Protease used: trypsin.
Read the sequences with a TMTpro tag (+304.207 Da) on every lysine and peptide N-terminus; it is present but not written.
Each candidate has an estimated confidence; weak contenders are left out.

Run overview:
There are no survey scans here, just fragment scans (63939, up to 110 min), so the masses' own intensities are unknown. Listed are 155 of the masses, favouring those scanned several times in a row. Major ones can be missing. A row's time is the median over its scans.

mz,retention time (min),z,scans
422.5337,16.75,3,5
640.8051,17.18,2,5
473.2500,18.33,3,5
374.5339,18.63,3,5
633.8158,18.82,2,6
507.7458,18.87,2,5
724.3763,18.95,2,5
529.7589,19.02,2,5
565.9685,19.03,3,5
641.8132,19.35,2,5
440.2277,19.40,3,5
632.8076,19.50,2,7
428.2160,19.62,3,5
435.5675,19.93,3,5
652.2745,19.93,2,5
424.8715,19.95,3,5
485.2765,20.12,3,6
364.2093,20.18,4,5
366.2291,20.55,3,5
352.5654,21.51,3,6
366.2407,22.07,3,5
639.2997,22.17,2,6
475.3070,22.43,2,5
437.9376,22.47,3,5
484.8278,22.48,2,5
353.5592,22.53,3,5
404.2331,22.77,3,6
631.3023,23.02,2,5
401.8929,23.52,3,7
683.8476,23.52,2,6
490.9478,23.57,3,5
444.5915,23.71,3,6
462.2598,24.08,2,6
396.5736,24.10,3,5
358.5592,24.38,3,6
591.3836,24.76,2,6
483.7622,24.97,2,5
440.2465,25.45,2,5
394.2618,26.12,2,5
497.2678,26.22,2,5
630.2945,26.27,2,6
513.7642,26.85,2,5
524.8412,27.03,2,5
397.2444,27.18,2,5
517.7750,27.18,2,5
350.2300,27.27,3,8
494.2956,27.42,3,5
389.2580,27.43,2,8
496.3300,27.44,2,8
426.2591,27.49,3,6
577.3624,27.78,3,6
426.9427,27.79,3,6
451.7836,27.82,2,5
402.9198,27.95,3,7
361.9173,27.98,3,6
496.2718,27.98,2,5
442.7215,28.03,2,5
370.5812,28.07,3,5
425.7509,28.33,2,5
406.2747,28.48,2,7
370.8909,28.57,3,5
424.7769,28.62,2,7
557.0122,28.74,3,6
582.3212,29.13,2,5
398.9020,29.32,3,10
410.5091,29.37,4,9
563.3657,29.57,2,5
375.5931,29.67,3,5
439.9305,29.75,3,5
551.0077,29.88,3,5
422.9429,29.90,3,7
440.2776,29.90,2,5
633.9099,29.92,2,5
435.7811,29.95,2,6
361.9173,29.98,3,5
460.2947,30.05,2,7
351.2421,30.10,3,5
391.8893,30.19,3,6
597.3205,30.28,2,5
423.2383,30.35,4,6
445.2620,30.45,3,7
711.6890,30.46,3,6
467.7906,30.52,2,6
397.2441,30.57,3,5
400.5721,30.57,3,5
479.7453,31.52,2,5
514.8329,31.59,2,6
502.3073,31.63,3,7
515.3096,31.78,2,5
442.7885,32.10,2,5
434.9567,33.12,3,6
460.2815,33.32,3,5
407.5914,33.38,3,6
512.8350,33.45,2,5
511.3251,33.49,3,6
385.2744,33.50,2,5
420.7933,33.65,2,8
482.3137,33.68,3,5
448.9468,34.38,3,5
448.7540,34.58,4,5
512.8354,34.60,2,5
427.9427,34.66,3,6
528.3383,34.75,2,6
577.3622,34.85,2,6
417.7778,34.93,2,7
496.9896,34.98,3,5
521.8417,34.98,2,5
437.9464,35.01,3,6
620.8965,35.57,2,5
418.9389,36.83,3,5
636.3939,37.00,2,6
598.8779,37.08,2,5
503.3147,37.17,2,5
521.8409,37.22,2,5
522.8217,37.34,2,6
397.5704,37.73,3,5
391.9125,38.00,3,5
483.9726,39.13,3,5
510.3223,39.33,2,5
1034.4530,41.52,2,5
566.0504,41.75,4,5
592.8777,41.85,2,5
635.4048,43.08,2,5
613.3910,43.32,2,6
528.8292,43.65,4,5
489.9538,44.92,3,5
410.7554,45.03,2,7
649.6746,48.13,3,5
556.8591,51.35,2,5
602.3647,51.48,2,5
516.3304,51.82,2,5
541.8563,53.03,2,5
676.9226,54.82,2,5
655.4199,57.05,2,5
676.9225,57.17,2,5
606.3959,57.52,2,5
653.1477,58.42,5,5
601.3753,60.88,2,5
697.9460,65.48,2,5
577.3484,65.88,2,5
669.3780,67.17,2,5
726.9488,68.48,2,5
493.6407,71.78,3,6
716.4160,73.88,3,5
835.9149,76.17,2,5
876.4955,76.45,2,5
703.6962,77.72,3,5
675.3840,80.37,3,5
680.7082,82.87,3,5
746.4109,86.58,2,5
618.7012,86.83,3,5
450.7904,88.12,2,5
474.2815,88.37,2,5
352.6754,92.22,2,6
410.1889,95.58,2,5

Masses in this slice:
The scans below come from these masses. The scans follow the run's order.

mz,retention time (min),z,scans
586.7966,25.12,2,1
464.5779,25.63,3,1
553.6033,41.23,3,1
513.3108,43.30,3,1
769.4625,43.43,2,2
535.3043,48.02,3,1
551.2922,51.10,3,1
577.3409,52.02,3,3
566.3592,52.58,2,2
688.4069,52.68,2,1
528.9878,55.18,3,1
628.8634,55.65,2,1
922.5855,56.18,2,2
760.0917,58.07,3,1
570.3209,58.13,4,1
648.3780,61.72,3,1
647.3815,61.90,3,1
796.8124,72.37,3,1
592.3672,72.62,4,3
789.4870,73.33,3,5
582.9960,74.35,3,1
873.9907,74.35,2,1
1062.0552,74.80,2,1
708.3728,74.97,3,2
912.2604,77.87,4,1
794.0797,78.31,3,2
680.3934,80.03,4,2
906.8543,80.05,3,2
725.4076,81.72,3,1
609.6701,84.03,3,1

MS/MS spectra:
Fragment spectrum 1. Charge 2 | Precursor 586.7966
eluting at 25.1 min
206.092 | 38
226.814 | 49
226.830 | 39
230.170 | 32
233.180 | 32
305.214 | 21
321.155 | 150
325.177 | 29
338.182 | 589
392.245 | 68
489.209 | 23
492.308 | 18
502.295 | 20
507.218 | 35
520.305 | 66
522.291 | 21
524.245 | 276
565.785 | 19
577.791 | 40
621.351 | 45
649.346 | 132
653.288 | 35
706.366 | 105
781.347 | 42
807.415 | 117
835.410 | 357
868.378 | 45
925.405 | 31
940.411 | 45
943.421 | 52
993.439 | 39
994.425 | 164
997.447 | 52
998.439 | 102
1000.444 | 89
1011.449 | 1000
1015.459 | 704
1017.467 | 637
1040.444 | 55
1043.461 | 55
Leading candidate: SQEGEYR (99%)
Fragment assignments:
338.182  y2
524.245  y4
653.288  y5
781.347  y6
392.245  b1
520.305  b2
649.346  b3
706.366  b4
835.410  b5
321.155  y2-NH3
507.218  y4-NH3
502.295  b2-H2O
492.308  a2
621.351  a3
807.415  a5
577.791  precursor-H2O²⁺
305.214  intact tag

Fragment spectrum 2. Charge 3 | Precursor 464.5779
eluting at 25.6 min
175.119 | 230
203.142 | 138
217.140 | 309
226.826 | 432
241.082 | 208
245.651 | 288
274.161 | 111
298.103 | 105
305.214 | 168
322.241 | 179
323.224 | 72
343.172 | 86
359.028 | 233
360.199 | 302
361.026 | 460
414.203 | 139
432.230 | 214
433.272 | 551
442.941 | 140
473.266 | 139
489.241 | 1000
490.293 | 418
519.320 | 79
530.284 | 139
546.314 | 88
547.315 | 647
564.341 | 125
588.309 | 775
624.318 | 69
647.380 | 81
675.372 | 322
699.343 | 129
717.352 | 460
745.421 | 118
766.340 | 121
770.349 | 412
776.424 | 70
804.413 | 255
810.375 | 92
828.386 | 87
Leading candidate: QGGQEVENAR (99%)
Fragment assignments:
175.119  y1
360.199  y3
489.241  y4
588.309  y5
717.352  y6
433.272  b1
490.293  b2
547.315  b3
675.372  b4
804.413  b5
343.172  y3-NH3
699.343  y6-H2O
828.386  y7-NH3
414.203  y7-H2O²⁺
473.266  b2-NH3
530.284  b3-NH3
519.320  a3
647.380  a4
776.424  a5
305.214  intact tag

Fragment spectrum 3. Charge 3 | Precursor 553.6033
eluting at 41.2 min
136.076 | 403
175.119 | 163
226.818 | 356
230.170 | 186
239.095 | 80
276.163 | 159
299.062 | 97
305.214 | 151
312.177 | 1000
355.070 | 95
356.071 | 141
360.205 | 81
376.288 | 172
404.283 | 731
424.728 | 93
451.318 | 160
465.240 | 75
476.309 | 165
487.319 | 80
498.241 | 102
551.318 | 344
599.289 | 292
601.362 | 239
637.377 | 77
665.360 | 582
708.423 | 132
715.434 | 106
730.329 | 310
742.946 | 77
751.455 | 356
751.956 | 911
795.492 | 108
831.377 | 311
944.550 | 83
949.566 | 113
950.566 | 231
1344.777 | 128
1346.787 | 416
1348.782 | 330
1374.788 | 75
Leading candidate: VM(ox)NYTMTADHR (99%)
Fragment assignments:
175.119  y1
312.177  y2
498.241  y4
599.289  y5
730.329  y6
831.377  y7
404.283  b1
551.318  b2
665.360  b3
487.319  b2-CH4SO
601.362  b3-CH4SO
376.288  a1
136.076  imm Y
305.214  intact tag

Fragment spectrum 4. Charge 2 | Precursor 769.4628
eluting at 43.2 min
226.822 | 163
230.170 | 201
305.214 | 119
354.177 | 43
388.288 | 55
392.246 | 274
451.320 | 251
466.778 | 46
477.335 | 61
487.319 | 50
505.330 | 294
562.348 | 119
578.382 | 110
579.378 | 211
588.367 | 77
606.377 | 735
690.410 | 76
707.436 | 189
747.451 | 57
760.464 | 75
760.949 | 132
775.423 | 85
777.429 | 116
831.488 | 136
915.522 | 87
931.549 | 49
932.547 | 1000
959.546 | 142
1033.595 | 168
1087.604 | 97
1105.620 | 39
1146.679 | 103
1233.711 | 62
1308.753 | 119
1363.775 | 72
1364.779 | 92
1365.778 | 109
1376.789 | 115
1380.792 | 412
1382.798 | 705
Leading candidate: SLTPQQQK (99%)
Fragment assignments:
451.320  y1
579.378  y2
707.436  y3
932.547  y5
466.778  y5²⁺
1033.595  y6
1146.679  y7
392.246  b1
505.330  b2
606.377  b3
831.488  b5
959.546  b6
1087.604  b7
562.348  y2-NH3
690.410  y3-NH3
915.522  y5-NH3
487.319  b2-H2O
588.367  b3-H2O
477.335  a2
578.382  a3
931.549  a6
760.464  precursor-H2O²⁺
760.949  precursor-NH3²⁺
354.177  internal PQQ
305.214  intact tag

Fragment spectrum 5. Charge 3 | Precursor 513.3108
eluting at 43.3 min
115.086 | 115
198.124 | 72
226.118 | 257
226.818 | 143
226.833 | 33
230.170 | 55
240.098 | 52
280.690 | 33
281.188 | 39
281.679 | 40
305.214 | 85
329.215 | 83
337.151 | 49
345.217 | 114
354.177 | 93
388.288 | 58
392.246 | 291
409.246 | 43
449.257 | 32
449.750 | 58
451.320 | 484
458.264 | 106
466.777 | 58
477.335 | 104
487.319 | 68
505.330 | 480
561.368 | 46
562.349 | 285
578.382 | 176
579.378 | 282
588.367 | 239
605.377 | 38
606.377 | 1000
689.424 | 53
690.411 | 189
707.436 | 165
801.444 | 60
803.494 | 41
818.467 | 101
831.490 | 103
The same neutral mass as scan 4, in a different charge state and at about the same time. Shared peaks include that scan's b1, b2, b3, b5, y1, y2, y3 and y5²⁺.
Leading candidate: SLTPQQQK (99%)
Fragment assignments:
451.320  y1
579.378  y2
707.436  y3
466.777  y5²⁺
392.246  b1
505.330  b2
606.377  b3
831.490  b5
561.368  y2-H2O
562.349  y2-NH3
281.679  y2-NH3²⁺
689.424  y3-H2O
690.411  y3-NH3
818.467  y4-NH3
458.264  y5-NH3²⁺
487.319  b2-H2O
588.367  b3-H2O
477.335  a2
578.382  a3
803.494  a5
198.124  internal PQ-CO
226.118  internal PQ
354.177  internal PQQ
305.214  intact tag

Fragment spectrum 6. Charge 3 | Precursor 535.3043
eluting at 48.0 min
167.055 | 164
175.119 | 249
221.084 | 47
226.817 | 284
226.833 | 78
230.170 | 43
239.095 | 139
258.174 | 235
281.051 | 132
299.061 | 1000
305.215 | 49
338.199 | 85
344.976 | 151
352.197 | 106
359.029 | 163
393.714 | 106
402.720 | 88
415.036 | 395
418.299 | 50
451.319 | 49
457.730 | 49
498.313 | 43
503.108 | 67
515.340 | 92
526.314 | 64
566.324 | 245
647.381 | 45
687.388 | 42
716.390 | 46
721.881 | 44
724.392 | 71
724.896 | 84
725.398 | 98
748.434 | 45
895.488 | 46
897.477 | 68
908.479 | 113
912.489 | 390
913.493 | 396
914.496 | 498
Leading candidate: GFGHTLGN(deam)ALRR (99%)
Fragment assignments:
175.119  y1
515.340  y4
258.174  y4²⁺
687.388  y6
566.324  b3
352.197  b4²⁺
402.720  b5²⁺
498.313  y4-NH3
393.714  b5-H2O²⁺
305.215  intact tag

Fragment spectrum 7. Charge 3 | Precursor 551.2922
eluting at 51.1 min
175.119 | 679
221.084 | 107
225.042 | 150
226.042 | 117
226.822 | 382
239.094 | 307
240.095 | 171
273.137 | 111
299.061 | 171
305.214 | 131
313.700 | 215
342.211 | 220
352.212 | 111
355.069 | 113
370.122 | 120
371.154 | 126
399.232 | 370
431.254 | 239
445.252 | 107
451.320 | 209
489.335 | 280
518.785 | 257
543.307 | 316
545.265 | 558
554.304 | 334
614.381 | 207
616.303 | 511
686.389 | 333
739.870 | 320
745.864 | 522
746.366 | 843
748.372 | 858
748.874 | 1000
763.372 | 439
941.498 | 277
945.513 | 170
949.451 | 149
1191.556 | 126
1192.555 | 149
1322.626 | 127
Leading candidate: RQNWFAPTGDR (99%)
Fragment assignments:
175.119  y1
545.265  y5
273.137  y5²⁺
616.303  y6
763.372  y7
949.451  y8
1191.556  y10
352.212  b3²⁺
445.252  b4²⁺
518.785  b5²⁺
554.304  b6²⁺
686.389  b3-NH3
371.154  internal PTGD
305.214  intact tag
1192.555  y10 iso1

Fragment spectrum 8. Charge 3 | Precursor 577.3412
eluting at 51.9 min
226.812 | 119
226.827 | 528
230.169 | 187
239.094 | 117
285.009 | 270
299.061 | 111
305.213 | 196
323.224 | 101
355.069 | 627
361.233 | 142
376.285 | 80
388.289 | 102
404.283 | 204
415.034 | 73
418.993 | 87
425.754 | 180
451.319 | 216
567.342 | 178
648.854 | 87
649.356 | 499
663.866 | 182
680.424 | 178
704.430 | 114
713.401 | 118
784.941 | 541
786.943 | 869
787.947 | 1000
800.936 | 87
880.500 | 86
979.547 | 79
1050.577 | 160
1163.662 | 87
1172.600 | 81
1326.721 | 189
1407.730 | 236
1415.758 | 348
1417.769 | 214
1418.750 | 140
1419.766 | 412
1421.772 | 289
Leading candidate: VYLAEEGGRK (99%)
Fragment assignments:
451.319  y1
361.233  y4²⁺
425.754  y5²⁺
979.547  y6
1050.577  y7
1163.662  y8
1326.721  y9
663.866  y9²⁺
404.283  b1
567.342  b2
680.424  b3
880.500  b5
704.430  y4-NH3
376.285  a1
305.213  intact tag

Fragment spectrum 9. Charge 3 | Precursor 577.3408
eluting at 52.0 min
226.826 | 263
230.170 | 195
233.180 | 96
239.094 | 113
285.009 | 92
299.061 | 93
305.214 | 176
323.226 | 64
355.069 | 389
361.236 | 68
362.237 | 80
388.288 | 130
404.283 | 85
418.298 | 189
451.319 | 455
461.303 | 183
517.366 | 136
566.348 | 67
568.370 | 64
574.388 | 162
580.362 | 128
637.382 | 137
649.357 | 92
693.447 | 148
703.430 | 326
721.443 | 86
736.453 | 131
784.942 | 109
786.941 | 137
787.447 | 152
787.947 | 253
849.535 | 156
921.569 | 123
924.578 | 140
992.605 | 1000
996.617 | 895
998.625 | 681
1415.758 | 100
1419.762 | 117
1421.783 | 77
Same precursor as scan 8 and at about the same time. The peaks in common include that scan's b1, y1 and y4²⁺.
Leading candidate: VYLAEEGGRK (90%)
Fragment assignments:
451.319  y1
361.236  y4²⁺
404.283  b1
305.214  intact tag

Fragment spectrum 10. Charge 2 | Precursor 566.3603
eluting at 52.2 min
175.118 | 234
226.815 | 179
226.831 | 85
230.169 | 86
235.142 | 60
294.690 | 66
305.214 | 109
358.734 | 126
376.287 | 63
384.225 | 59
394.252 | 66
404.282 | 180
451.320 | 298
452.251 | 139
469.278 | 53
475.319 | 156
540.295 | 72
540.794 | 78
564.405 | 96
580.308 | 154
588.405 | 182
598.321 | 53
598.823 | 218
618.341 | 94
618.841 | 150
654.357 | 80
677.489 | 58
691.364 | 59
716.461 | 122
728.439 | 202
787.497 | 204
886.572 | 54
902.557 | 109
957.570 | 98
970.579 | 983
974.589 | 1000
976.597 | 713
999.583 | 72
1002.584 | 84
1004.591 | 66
Leading candidate: VAIQAVAR (99%)
Fragment assignments:
175.118  y1
728.439  y7
404.282  b1
475.319  b2
588.405  b3
716.461  b4
787.497  b5
886.572  b6
376.287  a1
384.225  internal AIQA
305.214  intact tag

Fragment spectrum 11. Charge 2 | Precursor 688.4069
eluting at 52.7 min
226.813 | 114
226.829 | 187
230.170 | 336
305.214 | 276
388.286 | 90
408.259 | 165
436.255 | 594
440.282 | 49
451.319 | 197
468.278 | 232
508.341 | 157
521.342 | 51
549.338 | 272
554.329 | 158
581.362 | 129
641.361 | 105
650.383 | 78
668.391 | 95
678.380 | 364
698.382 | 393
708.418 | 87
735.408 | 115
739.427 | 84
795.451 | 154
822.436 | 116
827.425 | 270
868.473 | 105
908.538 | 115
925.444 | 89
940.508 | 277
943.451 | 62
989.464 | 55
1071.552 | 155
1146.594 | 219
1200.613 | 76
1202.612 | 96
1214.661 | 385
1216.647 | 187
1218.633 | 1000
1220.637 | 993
Leading candidate: YLSAEGK (99%)
Fragment assignments:
451.319  y1
508.341  y2
708.418  y4
795.451  y5
908.538  y6
468.278  b1
581.362  b2
668.391  b3
739.427  b4
868.473  b5
650.383  b3-H2O
440.282  a1
305.214  intact tag

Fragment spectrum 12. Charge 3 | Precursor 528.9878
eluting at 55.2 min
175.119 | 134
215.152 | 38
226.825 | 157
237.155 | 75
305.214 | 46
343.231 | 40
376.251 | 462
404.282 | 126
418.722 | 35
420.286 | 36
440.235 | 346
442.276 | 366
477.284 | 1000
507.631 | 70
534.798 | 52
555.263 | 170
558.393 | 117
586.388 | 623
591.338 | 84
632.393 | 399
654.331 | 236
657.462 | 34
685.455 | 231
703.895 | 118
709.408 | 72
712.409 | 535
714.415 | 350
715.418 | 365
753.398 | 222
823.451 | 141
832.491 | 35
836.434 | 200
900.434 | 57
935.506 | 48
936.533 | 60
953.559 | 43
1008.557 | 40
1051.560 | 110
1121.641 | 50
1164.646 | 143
Leading candidate: VIDINQRPIGR (99%)
Fragment assignments:
175.119  y1
442.276  y4
953.559  y8
477.284  y8²⁺
534.798  y9²⁺
591.338  y10²⁺
404.282  b1
632.393  b3
709.408  y6-NH3
823.451  y7-NH3
936.533  y8-NH3
1051.560  y9-NH3
1164.646  y10-NH3
305.214  intact tag
Likely also present: APLVM(ox)VVDHQR (3+, m/z 528.97): y3 440.235, y4 555.263, b3 586.388, y5 654.331, b4 685.455, y6 753.398, b5 832.491, y7 900.434

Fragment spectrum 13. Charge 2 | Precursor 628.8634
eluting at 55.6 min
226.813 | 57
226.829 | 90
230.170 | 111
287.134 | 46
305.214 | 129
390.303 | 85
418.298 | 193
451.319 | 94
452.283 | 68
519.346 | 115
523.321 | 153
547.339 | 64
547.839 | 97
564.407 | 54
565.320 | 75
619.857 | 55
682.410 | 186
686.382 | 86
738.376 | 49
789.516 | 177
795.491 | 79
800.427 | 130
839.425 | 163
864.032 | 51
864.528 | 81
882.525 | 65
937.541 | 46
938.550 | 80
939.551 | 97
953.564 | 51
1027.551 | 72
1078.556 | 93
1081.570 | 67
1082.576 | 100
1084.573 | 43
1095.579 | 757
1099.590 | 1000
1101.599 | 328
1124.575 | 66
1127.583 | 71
Leading candidate: ITYISAER (99%)
Fragment assignments:
738.376  y6
839.425  y7
418.298  b1
519.346  b2
682.410  b3
795.491  b4
882.525  b5
953.564  b6
287.134  y2-NH3
390.303  a1
619.857  precursor-H2O²⁺
305.214  intact tag

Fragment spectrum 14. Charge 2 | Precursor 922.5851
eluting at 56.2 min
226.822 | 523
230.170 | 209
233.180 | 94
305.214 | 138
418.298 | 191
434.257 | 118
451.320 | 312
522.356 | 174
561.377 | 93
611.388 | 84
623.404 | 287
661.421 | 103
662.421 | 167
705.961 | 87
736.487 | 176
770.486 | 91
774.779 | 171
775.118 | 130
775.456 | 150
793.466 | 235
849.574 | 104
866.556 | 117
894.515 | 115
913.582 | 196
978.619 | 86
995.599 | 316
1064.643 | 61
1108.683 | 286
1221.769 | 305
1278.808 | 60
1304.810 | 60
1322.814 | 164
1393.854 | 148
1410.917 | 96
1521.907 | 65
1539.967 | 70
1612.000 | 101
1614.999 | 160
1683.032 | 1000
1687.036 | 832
Leading candidate: EKEILTAK (99%)
Fragment assignments:
451.320  y1
522.356  y2
623.404  y3
736.487  y4
849.574  y5
978.619  y6
1410.917  y7
705.961  y7²⁺
434.257  b1
866.556  b2
995.599  b3
1108.683  b4
1221.769  b5
611.388  b5²⁺
1322.814  b6
1393.854  b7
1304.810  b6-H2O
913.582  precursor-H2O²⁺
305.214  intact tag

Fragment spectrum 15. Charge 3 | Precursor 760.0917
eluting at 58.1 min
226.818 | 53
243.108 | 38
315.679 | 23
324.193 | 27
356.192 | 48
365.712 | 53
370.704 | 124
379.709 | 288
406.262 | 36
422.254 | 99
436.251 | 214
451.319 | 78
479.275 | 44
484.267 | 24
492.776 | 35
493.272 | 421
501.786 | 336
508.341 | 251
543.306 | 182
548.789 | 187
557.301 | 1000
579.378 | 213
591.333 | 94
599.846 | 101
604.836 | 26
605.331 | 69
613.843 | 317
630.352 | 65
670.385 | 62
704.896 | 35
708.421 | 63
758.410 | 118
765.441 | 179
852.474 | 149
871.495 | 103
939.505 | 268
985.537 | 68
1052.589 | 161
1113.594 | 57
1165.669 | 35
Leading candidate: THSQINQILSSGEAGK (99%)
Fragment assignments:
451.319  y1
508.341  y2
579.378  y3
708.421  y4
765.441  y5
852.474  y6
939.505  y7
1052.589  y8
1165.669  y9
406.262  b1
630.352  b3
315.679  b3²⁺
758.410  b4
379.709  b4²⁺
871.495  b5
436.251  b5²⁺
985.537  b6
493.272  b6²⁺
1113.594  b7
557.301  b7²⁺
613.843  b8²⁺
670.385  b9²⁺
370.704  b4-H2O²⁺
484.267  b6-H2O²⁺
548.789  b7-NH3²⁺
604.836  b8-H2O²⁺
605.331  b8-NH3²⁺
704.896  b10-H2O²⁺
243.108  internal NQ
356.192  internal QIN

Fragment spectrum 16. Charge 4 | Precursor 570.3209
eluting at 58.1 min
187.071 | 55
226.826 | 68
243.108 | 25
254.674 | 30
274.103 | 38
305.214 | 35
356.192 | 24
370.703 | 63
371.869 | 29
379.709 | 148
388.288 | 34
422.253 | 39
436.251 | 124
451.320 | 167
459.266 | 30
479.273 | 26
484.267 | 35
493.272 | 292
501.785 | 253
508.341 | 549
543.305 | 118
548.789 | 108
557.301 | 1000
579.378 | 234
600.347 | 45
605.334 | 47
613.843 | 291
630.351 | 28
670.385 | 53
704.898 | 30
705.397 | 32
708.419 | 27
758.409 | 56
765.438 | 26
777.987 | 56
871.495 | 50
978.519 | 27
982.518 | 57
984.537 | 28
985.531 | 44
The same neutral mass as scan 15, in a different charge state and at about the same time. The peaks in common include scan 15's b7²⁺, b8²⁺, b9²⁺, y1, y2, y3, y4 and y5.
Leading candidate: THSQINQILSSGEAGK (99%)
Fragment assignments:
451.320  y1
508.341  y2
254.674  y2²⁺
579.378  y3
708.419  y4
765.438  y5
630.351  b3
758.409  b4
379.709  b4²⁺
871.495  b5
436.251  b5²⁺
985.531  b6
493.272  b6²⁺
557.301  b7²⁺
613.843  b8²⁺
670.385  b9²⁺
370.703  b4-H2O²⁺
484.267  b6-H2O²⁺
548.789  b7-NH3²⁺
605.334  b8-NH3²⁺
704.898  b10-H2O²⁺
187.071  internal GE
243.108  internal NQ
274.103  internal SGE
356.192  internal QIN
305.214  intact tag
705.397  b10-H2O²⁺ iso1

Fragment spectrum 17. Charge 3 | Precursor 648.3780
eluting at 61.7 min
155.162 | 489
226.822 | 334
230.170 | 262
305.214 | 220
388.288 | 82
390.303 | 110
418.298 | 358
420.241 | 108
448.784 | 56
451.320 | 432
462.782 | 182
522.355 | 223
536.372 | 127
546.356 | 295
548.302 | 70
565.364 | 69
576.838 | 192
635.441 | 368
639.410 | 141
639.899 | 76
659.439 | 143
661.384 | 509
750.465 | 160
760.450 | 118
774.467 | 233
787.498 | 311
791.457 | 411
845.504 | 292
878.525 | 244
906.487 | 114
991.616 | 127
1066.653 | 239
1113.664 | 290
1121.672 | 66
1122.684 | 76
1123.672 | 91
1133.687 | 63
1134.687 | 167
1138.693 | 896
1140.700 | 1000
Leading candidate: LQLQHLDPENK (99%)
Fragment assignments:
451.320  y1
565.364  y2
791.457  y4
906.487  y5
418.298  b1
546.356  b2
659.439  b3
787.498  b4
462.782  b5²⁺
576.838  b7²⁺
390.303  a1
305.214  intact tag

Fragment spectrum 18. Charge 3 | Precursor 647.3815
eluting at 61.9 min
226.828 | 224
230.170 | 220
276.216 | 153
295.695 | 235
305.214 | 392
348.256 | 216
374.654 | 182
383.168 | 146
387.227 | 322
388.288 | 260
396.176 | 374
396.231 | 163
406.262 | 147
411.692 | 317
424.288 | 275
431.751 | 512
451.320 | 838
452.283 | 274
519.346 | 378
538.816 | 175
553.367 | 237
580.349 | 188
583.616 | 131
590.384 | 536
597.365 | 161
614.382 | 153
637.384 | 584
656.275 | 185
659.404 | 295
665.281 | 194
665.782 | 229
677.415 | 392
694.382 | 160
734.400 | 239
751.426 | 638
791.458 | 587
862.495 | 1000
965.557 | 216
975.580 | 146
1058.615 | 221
Leading candidate: TIASNAITINGEK (99%)
Fragment assignments:
451.320  y1
637.384  y3
751.426  y4
965.557  y6
406.262  b1
519.346  b2
590.384  b3
677.415  b4
791.458  b5
862.495  b6
975.580  b7
734.400  y4-NH3
659.404  b4-H2O
1058.615  b8-H2O
305.214  intact tag

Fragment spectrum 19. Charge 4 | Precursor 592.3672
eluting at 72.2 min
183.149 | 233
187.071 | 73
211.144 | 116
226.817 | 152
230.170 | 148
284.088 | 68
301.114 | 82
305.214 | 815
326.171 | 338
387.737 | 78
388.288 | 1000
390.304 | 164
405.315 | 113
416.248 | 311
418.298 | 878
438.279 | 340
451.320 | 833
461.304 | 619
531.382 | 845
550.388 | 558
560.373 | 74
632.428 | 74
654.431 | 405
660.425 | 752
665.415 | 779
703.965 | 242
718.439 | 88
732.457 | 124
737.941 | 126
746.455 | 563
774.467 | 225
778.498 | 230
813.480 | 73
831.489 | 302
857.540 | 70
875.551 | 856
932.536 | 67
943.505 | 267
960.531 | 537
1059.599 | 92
Leading candidate: ILENGEVKPLDVK (99%)
Fragment assignments:
451.320  y1
550.388  y2
665.415  y3
778.498  y4
875.551  y5
438.279  y5²⁺
654.431  y6²⁺
703.965  y7²⁺
418.298  b1
531.382  b2
660.425  b3
774.467  b4
831.489  b5
960.531  b6
1059.599  b7
746.455  b8²⁺
857.540  y5-H2O
813.480  b5-H2O
943.505  b6-NH3
737.941  b8-NH3²⁺
390.304  a1
632.428  a3
932.536  a6
183.149  internal PL-CO
187.071  internal GE
211.144  internal PL
301.114  internal ENG
326.171  internal PLD
718.439  internal GEVK
305.214  intact tag

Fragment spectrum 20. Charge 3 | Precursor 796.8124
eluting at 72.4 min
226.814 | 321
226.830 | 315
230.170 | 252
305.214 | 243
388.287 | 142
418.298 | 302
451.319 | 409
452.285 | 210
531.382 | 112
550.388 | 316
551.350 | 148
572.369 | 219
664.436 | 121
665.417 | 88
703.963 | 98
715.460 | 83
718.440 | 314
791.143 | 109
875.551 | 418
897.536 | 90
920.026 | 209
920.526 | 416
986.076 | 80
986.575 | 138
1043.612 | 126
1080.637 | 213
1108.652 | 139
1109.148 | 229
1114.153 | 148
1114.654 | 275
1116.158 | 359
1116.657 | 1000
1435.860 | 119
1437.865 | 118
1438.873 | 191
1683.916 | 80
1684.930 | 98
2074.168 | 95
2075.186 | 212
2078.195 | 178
Against scan 19, this peptide measures about 21.98 Da heavier. Recurring here: scan 19's b1, b2, y1, y2, y3, y5 and y7²⁺.
Leading candidate: ILENGEVKPLDVK and a sodium ion in place of a proton (+21.982 Da), position not fixed by the fragments (90%)
Fragment assignments:
451.319  y1
550.388  y2
665.417  y3
875.551  y5
703.963  y7²⁺
986.076  y12²⁺
418.298  b1
531.382  b2
920.026  b11²⁺
920.526  y11-H2O²⁺
791.143  precursor-NH3³⁺
305.214  intact tag
986.575  y12²⁺ iso1

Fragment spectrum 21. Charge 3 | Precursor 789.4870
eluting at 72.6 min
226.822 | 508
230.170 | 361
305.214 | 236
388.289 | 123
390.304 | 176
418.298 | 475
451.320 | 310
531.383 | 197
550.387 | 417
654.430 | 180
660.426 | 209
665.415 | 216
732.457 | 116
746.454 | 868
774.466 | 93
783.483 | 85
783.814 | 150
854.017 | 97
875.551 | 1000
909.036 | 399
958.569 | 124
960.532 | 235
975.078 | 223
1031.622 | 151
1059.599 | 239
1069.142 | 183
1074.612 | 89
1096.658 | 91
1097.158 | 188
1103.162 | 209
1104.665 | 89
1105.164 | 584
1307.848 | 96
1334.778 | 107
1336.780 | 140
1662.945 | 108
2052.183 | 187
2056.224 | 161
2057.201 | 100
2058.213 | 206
Same neutral mass as scan 19, at another charge and at about the same time. Shared peaks include that scan's b6, b7, b8²⁺, y1, y2, y3, y5 and y6²⁺.
Leading candidate: ILENGEVKPLDVK (99%)
Fragment assignments:
451.320  y1
550.387  y2
665.415  y3
875.551  y5
1307.848  y6
654.430  y6²⁺
854.017  y10²⁺
975.078  y12²⁺
418.298  b1
531.383  b2
660.426  b3
774.466  b4
960.532  b6
1059.599  b7
746.454  b8²⁺
909.036  b11²⁺
958.569  b12²⁺
390.304  a1
783.483  precursor-H2O³⁺
783.814  precursor-NH3³⁺
305.214  intact tag

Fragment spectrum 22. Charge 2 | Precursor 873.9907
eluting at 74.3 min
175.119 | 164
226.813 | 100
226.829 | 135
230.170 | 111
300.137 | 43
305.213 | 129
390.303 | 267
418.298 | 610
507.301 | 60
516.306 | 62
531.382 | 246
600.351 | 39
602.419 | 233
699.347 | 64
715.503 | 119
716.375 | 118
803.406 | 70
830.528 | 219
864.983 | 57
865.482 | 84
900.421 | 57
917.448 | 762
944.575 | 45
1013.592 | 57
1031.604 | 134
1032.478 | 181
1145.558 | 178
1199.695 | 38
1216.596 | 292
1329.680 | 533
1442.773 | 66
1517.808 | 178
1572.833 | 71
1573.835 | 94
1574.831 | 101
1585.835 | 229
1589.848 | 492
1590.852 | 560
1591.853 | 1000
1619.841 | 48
Leading candidate: IIAIDNSPAMIER (99%)
Fragment assignments:
175.119  y1
716.375  y6
803.406  y7
917.448  y8
1032.478  y9
1145.558  y10
1216.596  y11
1329.680  y12
418.298  b1
531.382  b2
602.419  b3
715.503  b4
830.528  b5
944.575  b6
1031.604  b7
1199.695  b9
699.347  y6-NH3
900.421  y8-NH3
1013.592  b7-H2O
390.303  a1
864.983  precursor-H2O²⁺
865.482  precursor-NH3²⁺
300.137  internal PAM
305.213  intact tag

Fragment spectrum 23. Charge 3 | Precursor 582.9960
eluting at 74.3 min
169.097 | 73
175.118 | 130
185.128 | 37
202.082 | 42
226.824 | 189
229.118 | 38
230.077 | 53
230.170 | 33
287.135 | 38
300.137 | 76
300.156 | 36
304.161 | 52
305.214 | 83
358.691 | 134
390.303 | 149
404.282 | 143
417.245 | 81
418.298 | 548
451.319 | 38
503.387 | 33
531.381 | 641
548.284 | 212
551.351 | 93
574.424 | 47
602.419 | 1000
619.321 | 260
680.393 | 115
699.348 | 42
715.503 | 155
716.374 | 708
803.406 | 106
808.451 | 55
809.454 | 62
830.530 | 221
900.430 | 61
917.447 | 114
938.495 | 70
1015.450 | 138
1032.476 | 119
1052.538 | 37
The same neutral mass as scan 22, at another charge and at about the same time. Recurring here: that scan's b3, b4, b5, y1, y6, y7, y8 and y9.
Leading candidate: IIAIDNSPAMIER (99%)
Fragment assignments:
175.118  y1
304.161  y2
417.245  y3
548.284  y4
619.321  y5
716.374  y6
358.691  y6²⁺
803.406  y7
917.447  y8
1032.476  y9
418.298  b1
531.381  b2
602.419  b3
715.503  b4
830.530  b5
287.135  y2-NH3
699.348  y6-NH3
900.430  y8-NH3
1015.450  y9-NH3
390.303  a1
503.387  a2
574.424  a3
169.097  internal PA
185.128  internal IA
202.082  internal NS
229.118  internal ID
230.077  internal DN
300.137  internal PAM
300.156  internal AID
305.214  intact tag

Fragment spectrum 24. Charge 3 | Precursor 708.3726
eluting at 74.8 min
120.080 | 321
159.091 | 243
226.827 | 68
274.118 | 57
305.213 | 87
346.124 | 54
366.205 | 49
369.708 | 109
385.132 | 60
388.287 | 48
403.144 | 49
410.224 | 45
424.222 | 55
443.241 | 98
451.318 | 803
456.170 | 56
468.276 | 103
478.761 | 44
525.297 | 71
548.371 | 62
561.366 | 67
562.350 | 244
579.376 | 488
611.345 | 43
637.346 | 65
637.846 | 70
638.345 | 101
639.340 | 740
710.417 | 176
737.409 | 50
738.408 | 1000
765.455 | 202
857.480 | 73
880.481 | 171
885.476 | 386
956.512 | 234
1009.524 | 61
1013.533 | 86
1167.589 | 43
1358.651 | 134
Leading candidate: YGNVFAGTEDWQK (99%)
Fragment assignments:
451.318  y1
579.376  y2
765.455  y3
880.481  y4
1009.524  y5
1167.589  y7
468.276  b1
525.297  b2
639.340  b3
738.408  b4
885.476  b5
956.512  b6
1013.533  b7
1358.651  b10
561.366  y2-H2O
562.350  y2-NH3
611.345  a3
710.417  a4
857.480  a5
346.124  internal TED
403.144  internal GTED
120.080  imm F
159.091  imm W
305.213  intact tag

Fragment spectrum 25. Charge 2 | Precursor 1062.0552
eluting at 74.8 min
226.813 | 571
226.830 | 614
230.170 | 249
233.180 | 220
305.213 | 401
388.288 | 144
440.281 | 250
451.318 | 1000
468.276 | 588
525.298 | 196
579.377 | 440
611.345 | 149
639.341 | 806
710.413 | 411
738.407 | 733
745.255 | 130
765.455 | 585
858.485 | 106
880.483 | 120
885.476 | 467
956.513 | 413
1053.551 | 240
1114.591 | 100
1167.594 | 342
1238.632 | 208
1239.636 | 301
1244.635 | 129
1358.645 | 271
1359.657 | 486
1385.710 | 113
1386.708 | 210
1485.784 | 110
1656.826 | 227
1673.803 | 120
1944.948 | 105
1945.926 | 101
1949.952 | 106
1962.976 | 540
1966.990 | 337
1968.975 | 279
Same neutral mass as scan 24, in a different charge state and at about the same time. Shared peaks include that scan's b5, b6, b10, y1, y2, y3, y4 and y7.
Leading candidate: YGNVFAGTEDWQK (99%)
Fragment assignments:
451.318  y1
579.377  y2
765.455  y3
880.483  y4
1167.594  y7
1238.632  y8
1385.710  y9
468.276  b1
525.298  b2
639.341  b3
738.407  b4
885.476  b5
956.513  b6
1114.591  b8
1358.645  b10
440.281  a1
611.345  a3
710.413  a4
305.213  intact tag
1239.636  y8 iso1

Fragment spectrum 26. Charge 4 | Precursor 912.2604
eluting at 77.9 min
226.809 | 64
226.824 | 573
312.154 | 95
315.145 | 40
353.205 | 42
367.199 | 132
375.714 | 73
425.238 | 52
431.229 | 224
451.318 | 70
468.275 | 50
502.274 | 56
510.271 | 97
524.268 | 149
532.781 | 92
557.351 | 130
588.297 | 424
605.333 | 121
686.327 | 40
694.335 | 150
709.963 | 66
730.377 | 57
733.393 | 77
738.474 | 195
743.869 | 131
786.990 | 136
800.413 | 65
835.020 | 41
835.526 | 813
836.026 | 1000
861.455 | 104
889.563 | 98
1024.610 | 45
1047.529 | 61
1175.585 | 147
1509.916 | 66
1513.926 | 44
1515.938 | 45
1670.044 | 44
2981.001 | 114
Leading candidate: YHQQWQPDVLYVDPPGPKPEVLK (99%)
Fragment assignments:
451.318  y1
889.563  y5
709.963  y7²⁺
738.474  y8²⁺
1670.044  y10
835.526  y10²⁺
557.351  y10³⁺
468.275  b1
605.333  b2
733.393  b3
367.199  b3²⁺
861.455  b4
431.229  b4²⁺
1047.529  b5
524.268  b5²⁺
1175.585  b6
588.297  b6²⁺
694.335  b8²⁺
743.869  b9²⁺
800.413  b10²⁺
312.154  internal PDV
315.145  internal QW
425.238  internal PDVL
836.026  y10²⁺ iso1

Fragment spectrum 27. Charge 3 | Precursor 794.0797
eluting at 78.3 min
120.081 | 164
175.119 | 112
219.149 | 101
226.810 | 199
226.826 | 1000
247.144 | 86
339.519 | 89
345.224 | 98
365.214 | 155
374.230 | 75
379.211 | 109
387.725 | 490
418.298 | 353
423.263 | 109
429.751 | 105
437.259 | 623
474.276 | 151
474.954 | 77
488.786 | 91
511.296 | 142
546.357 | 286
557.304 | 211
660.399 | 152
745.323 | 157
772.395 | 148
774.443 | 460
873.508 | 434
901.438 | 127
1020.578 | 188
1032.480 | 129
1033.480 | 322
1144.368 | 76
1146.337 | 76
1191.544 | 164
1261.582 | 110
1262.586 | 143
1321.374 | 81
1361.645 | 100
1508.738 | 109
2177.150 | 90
Leading candidate: LQNNVFVASAMENTPDVAR (99%)
Fragment assignments:
175.119  y1
345.224  y3
557.304  y5
772.395  y7
901.438  y8
1032.480  y9
1261.582  y12
418.298  b1
546.357  b2
660.399  b3
774.443  b4
873.508  b5
1020.578  b6
120.081  imm F
1262.586  y12 iso1

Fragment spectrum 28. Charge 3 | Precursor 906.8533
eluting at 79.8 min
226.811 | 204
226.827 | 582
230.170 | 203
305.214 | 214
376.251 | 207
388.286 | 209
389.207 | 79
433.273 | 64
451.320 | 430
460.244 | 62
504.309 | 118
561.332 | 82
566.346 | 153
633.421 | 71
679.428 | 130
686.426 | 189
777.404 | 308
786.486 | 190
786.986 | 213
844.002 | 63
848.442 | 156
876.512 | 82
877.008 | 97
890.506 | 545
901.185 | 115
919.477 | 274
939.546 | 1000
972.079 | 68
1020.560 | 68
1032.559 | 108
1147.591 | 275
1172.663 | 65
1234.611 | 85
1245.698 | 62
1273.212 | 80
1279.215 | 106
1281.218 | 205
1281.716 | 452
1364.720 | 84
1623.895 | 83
Leading candidate: AGAGTDAAIDSLKPYLDK (99%)
Fragment assignments:
451.320  y1
566.346  y2
679.428  y3
939.546  y5
686.426  y6²⁺
786.486  y8²⁺
844.002  y9²⁺
376.251  b1
433.273  b2
504.309  b3
561.332  b4
777.404  b6
848.442  b7
919.477  b8
1032.559  b9
1147.591  b10
1234.611  b11
890.506  b13²⁺
1020.560  b15²⁺
901.185  precursor-NH3³⁺
633.421  internal SLK
305.214  intact tag
786.986  y8²⁺ iso1

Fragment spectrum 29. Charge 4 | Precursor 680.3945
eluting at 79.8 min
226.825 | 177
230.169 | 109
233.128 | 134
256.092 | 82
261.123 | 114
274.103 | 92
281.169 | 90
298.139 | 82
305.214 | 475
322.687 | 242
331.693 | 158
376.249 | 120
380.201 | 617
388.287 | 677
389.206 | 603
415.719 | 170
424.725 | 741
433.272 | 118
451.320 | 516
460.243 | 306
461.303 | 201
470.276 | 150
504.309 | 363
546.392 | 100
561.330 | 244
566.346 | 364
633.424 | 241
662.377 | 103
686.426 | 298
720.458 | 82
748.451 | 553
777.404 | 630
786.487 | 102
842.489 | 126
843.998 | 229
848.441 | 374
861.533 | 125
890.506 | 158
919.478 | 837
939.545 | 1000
Same neutral mass as scan 28, in a different charge state and at about the same time. The peaks in common include scan 28's b8, b13²⁺, y1, y2, y5, y6²⁺, y8²⁺ and y9²⁺.
Leading candidate: AGAGTDAAIDSLKPYLDK (99%)
Fragment assignments:
451.320  y1
566.346  y2
842.489  y4
939.545  y5
470.276  y5²⁺
686.426  y6²⁺
786.487  y8²⁺
843.998  y9²⁺
376.249  b1
433.272  b2
504.309  b3
561.330  b4
662.377  b5
777.404  b6
848.441  b7
919.478  b8
890.506  b13²⁺
233.128  internal PY-CO
256.092  internal GTD-H2O
261.123  internal PY
274.103  internal GTD
546.392  internal LK
633.424  internal SLK
748.451  internal DSLK
305.214  intact tag

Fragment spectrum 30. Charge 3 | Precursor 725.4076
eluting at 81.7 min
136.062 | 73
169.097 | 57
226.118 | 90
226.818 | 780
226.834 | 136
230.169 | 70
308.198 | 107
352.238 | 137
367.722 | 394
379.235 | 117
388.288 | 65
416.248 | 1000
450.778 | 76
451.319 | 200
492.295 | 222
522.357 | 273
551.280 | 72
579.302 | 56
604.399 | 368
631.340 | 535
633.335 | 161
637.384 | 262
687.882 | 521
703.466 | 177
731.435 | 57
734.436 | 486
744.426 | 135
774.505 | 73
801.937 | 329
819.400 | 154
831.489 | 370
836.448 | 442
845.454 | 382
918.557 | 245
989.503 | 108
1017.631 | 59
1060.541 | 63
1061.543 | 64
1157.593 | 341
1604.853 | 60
Leading candidate: VTVVASGVPAGLGEPVFDR (99%)
Fragment assignments:
633.335  y5
819.400  y7
989.503  y9
1060.541  y10
1157.593  y11
579.302  y11²⁺
604.399  b3
703.466  b4
774.505  b5
918.557  b7
1017.631  b8
1061.543  y10 iso1

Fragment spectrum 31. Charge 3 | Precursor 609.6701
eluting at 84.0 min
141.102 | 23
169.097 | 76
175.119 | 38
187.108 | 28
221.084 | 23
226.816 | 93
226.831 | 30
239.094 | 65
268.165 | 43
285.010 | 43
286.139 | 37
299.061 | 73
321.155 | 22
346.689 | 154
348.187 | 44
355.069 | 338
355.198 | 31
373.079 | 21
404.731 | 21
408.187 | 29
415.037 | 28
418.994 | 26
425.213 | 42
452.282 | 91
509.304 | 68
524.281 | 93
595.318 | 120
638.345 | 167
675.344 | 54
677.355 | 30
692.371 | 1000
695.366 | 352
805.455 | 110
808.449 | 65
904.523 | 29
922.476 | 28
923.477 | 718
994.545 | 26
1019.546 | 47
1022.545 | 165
Leading candidate: FGEGLDVIPAVSYR (99%)
Fragment assignments:
175.119  y1
425.213  y3
524.281  y4
595.318  y5
692.371  y6
346.689  y6²⁺
805.455  y7
904.523  y8
1019.546  y9
452.282  b1
509.304  b2
638.345  b3
695.366  b4
808.449  b5
923.477  b6
1022.545  b7
321.155  y2-NH3
408.187  y3-NH3
675.344  y6-NH3
677.355  b4-H2O
994.545  a7
141.102  internal PA-CO
169.097  internal PA
187.108  internal VS
268.165  internal PAV
286.139  internal GLD
355.198  internal PAVS

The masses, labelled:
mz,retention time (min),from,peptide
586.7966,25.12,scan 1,SQEGEYR
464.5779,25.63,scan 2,QGGQEVENAR
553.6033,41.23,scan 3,VM(ox)NYTMTADHR
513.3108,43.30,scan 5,SLTPQQQK
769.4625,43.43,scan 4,SLTPQQQK
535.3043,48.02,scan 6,GFGHTLGN(deam)ALRR
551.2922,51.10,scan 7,RQNWFAPTGDR
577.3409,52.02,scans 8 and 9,VYLAEEGGRK
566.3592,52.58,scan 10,VAIQAVAR
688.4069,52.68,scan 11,YLSAEGK
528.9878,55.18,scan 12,VIDINQRPIGR
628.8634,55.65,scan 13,ITYISAER
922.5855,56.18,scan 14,EKEILTAK
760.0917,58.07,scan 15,THSQINQILSSGEAGK
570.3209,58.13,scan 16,THSQINQILSSGEAGK
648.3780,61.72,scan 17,LQLQHLDPENK
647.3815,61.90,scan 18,TIASNAITINGEK
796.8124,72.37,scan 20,ILENGEVKPLDVK + a sodium ion in place of a proton (+21.982 Da) (site open)
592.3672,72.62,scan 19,ILENGEVKPLDVK
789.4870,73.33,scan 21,ILENGEVKPLDVK
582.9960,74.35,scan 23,IIAIDNSPAMIER
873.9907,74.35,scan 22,IIAIDNSPAMIER
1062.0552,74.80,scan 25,YGNVFAGTEDWQK
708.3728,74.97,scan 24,YGNVFAGTEDWQK
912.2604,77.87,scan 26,YHQQWQPDVLYVDPPGPKPEVLK
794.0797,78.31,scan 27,LQNNVFVASAMENTPDVAR
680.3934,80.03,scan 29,AGAGTDAAIDSLKPYLDK
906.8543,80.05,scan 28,AGAGTDAAIDSLKPYLDK
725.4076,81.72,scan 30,VTVVASGVPAGLGEPVFDR
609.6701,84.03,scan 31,FGEGLDVIPAVSYR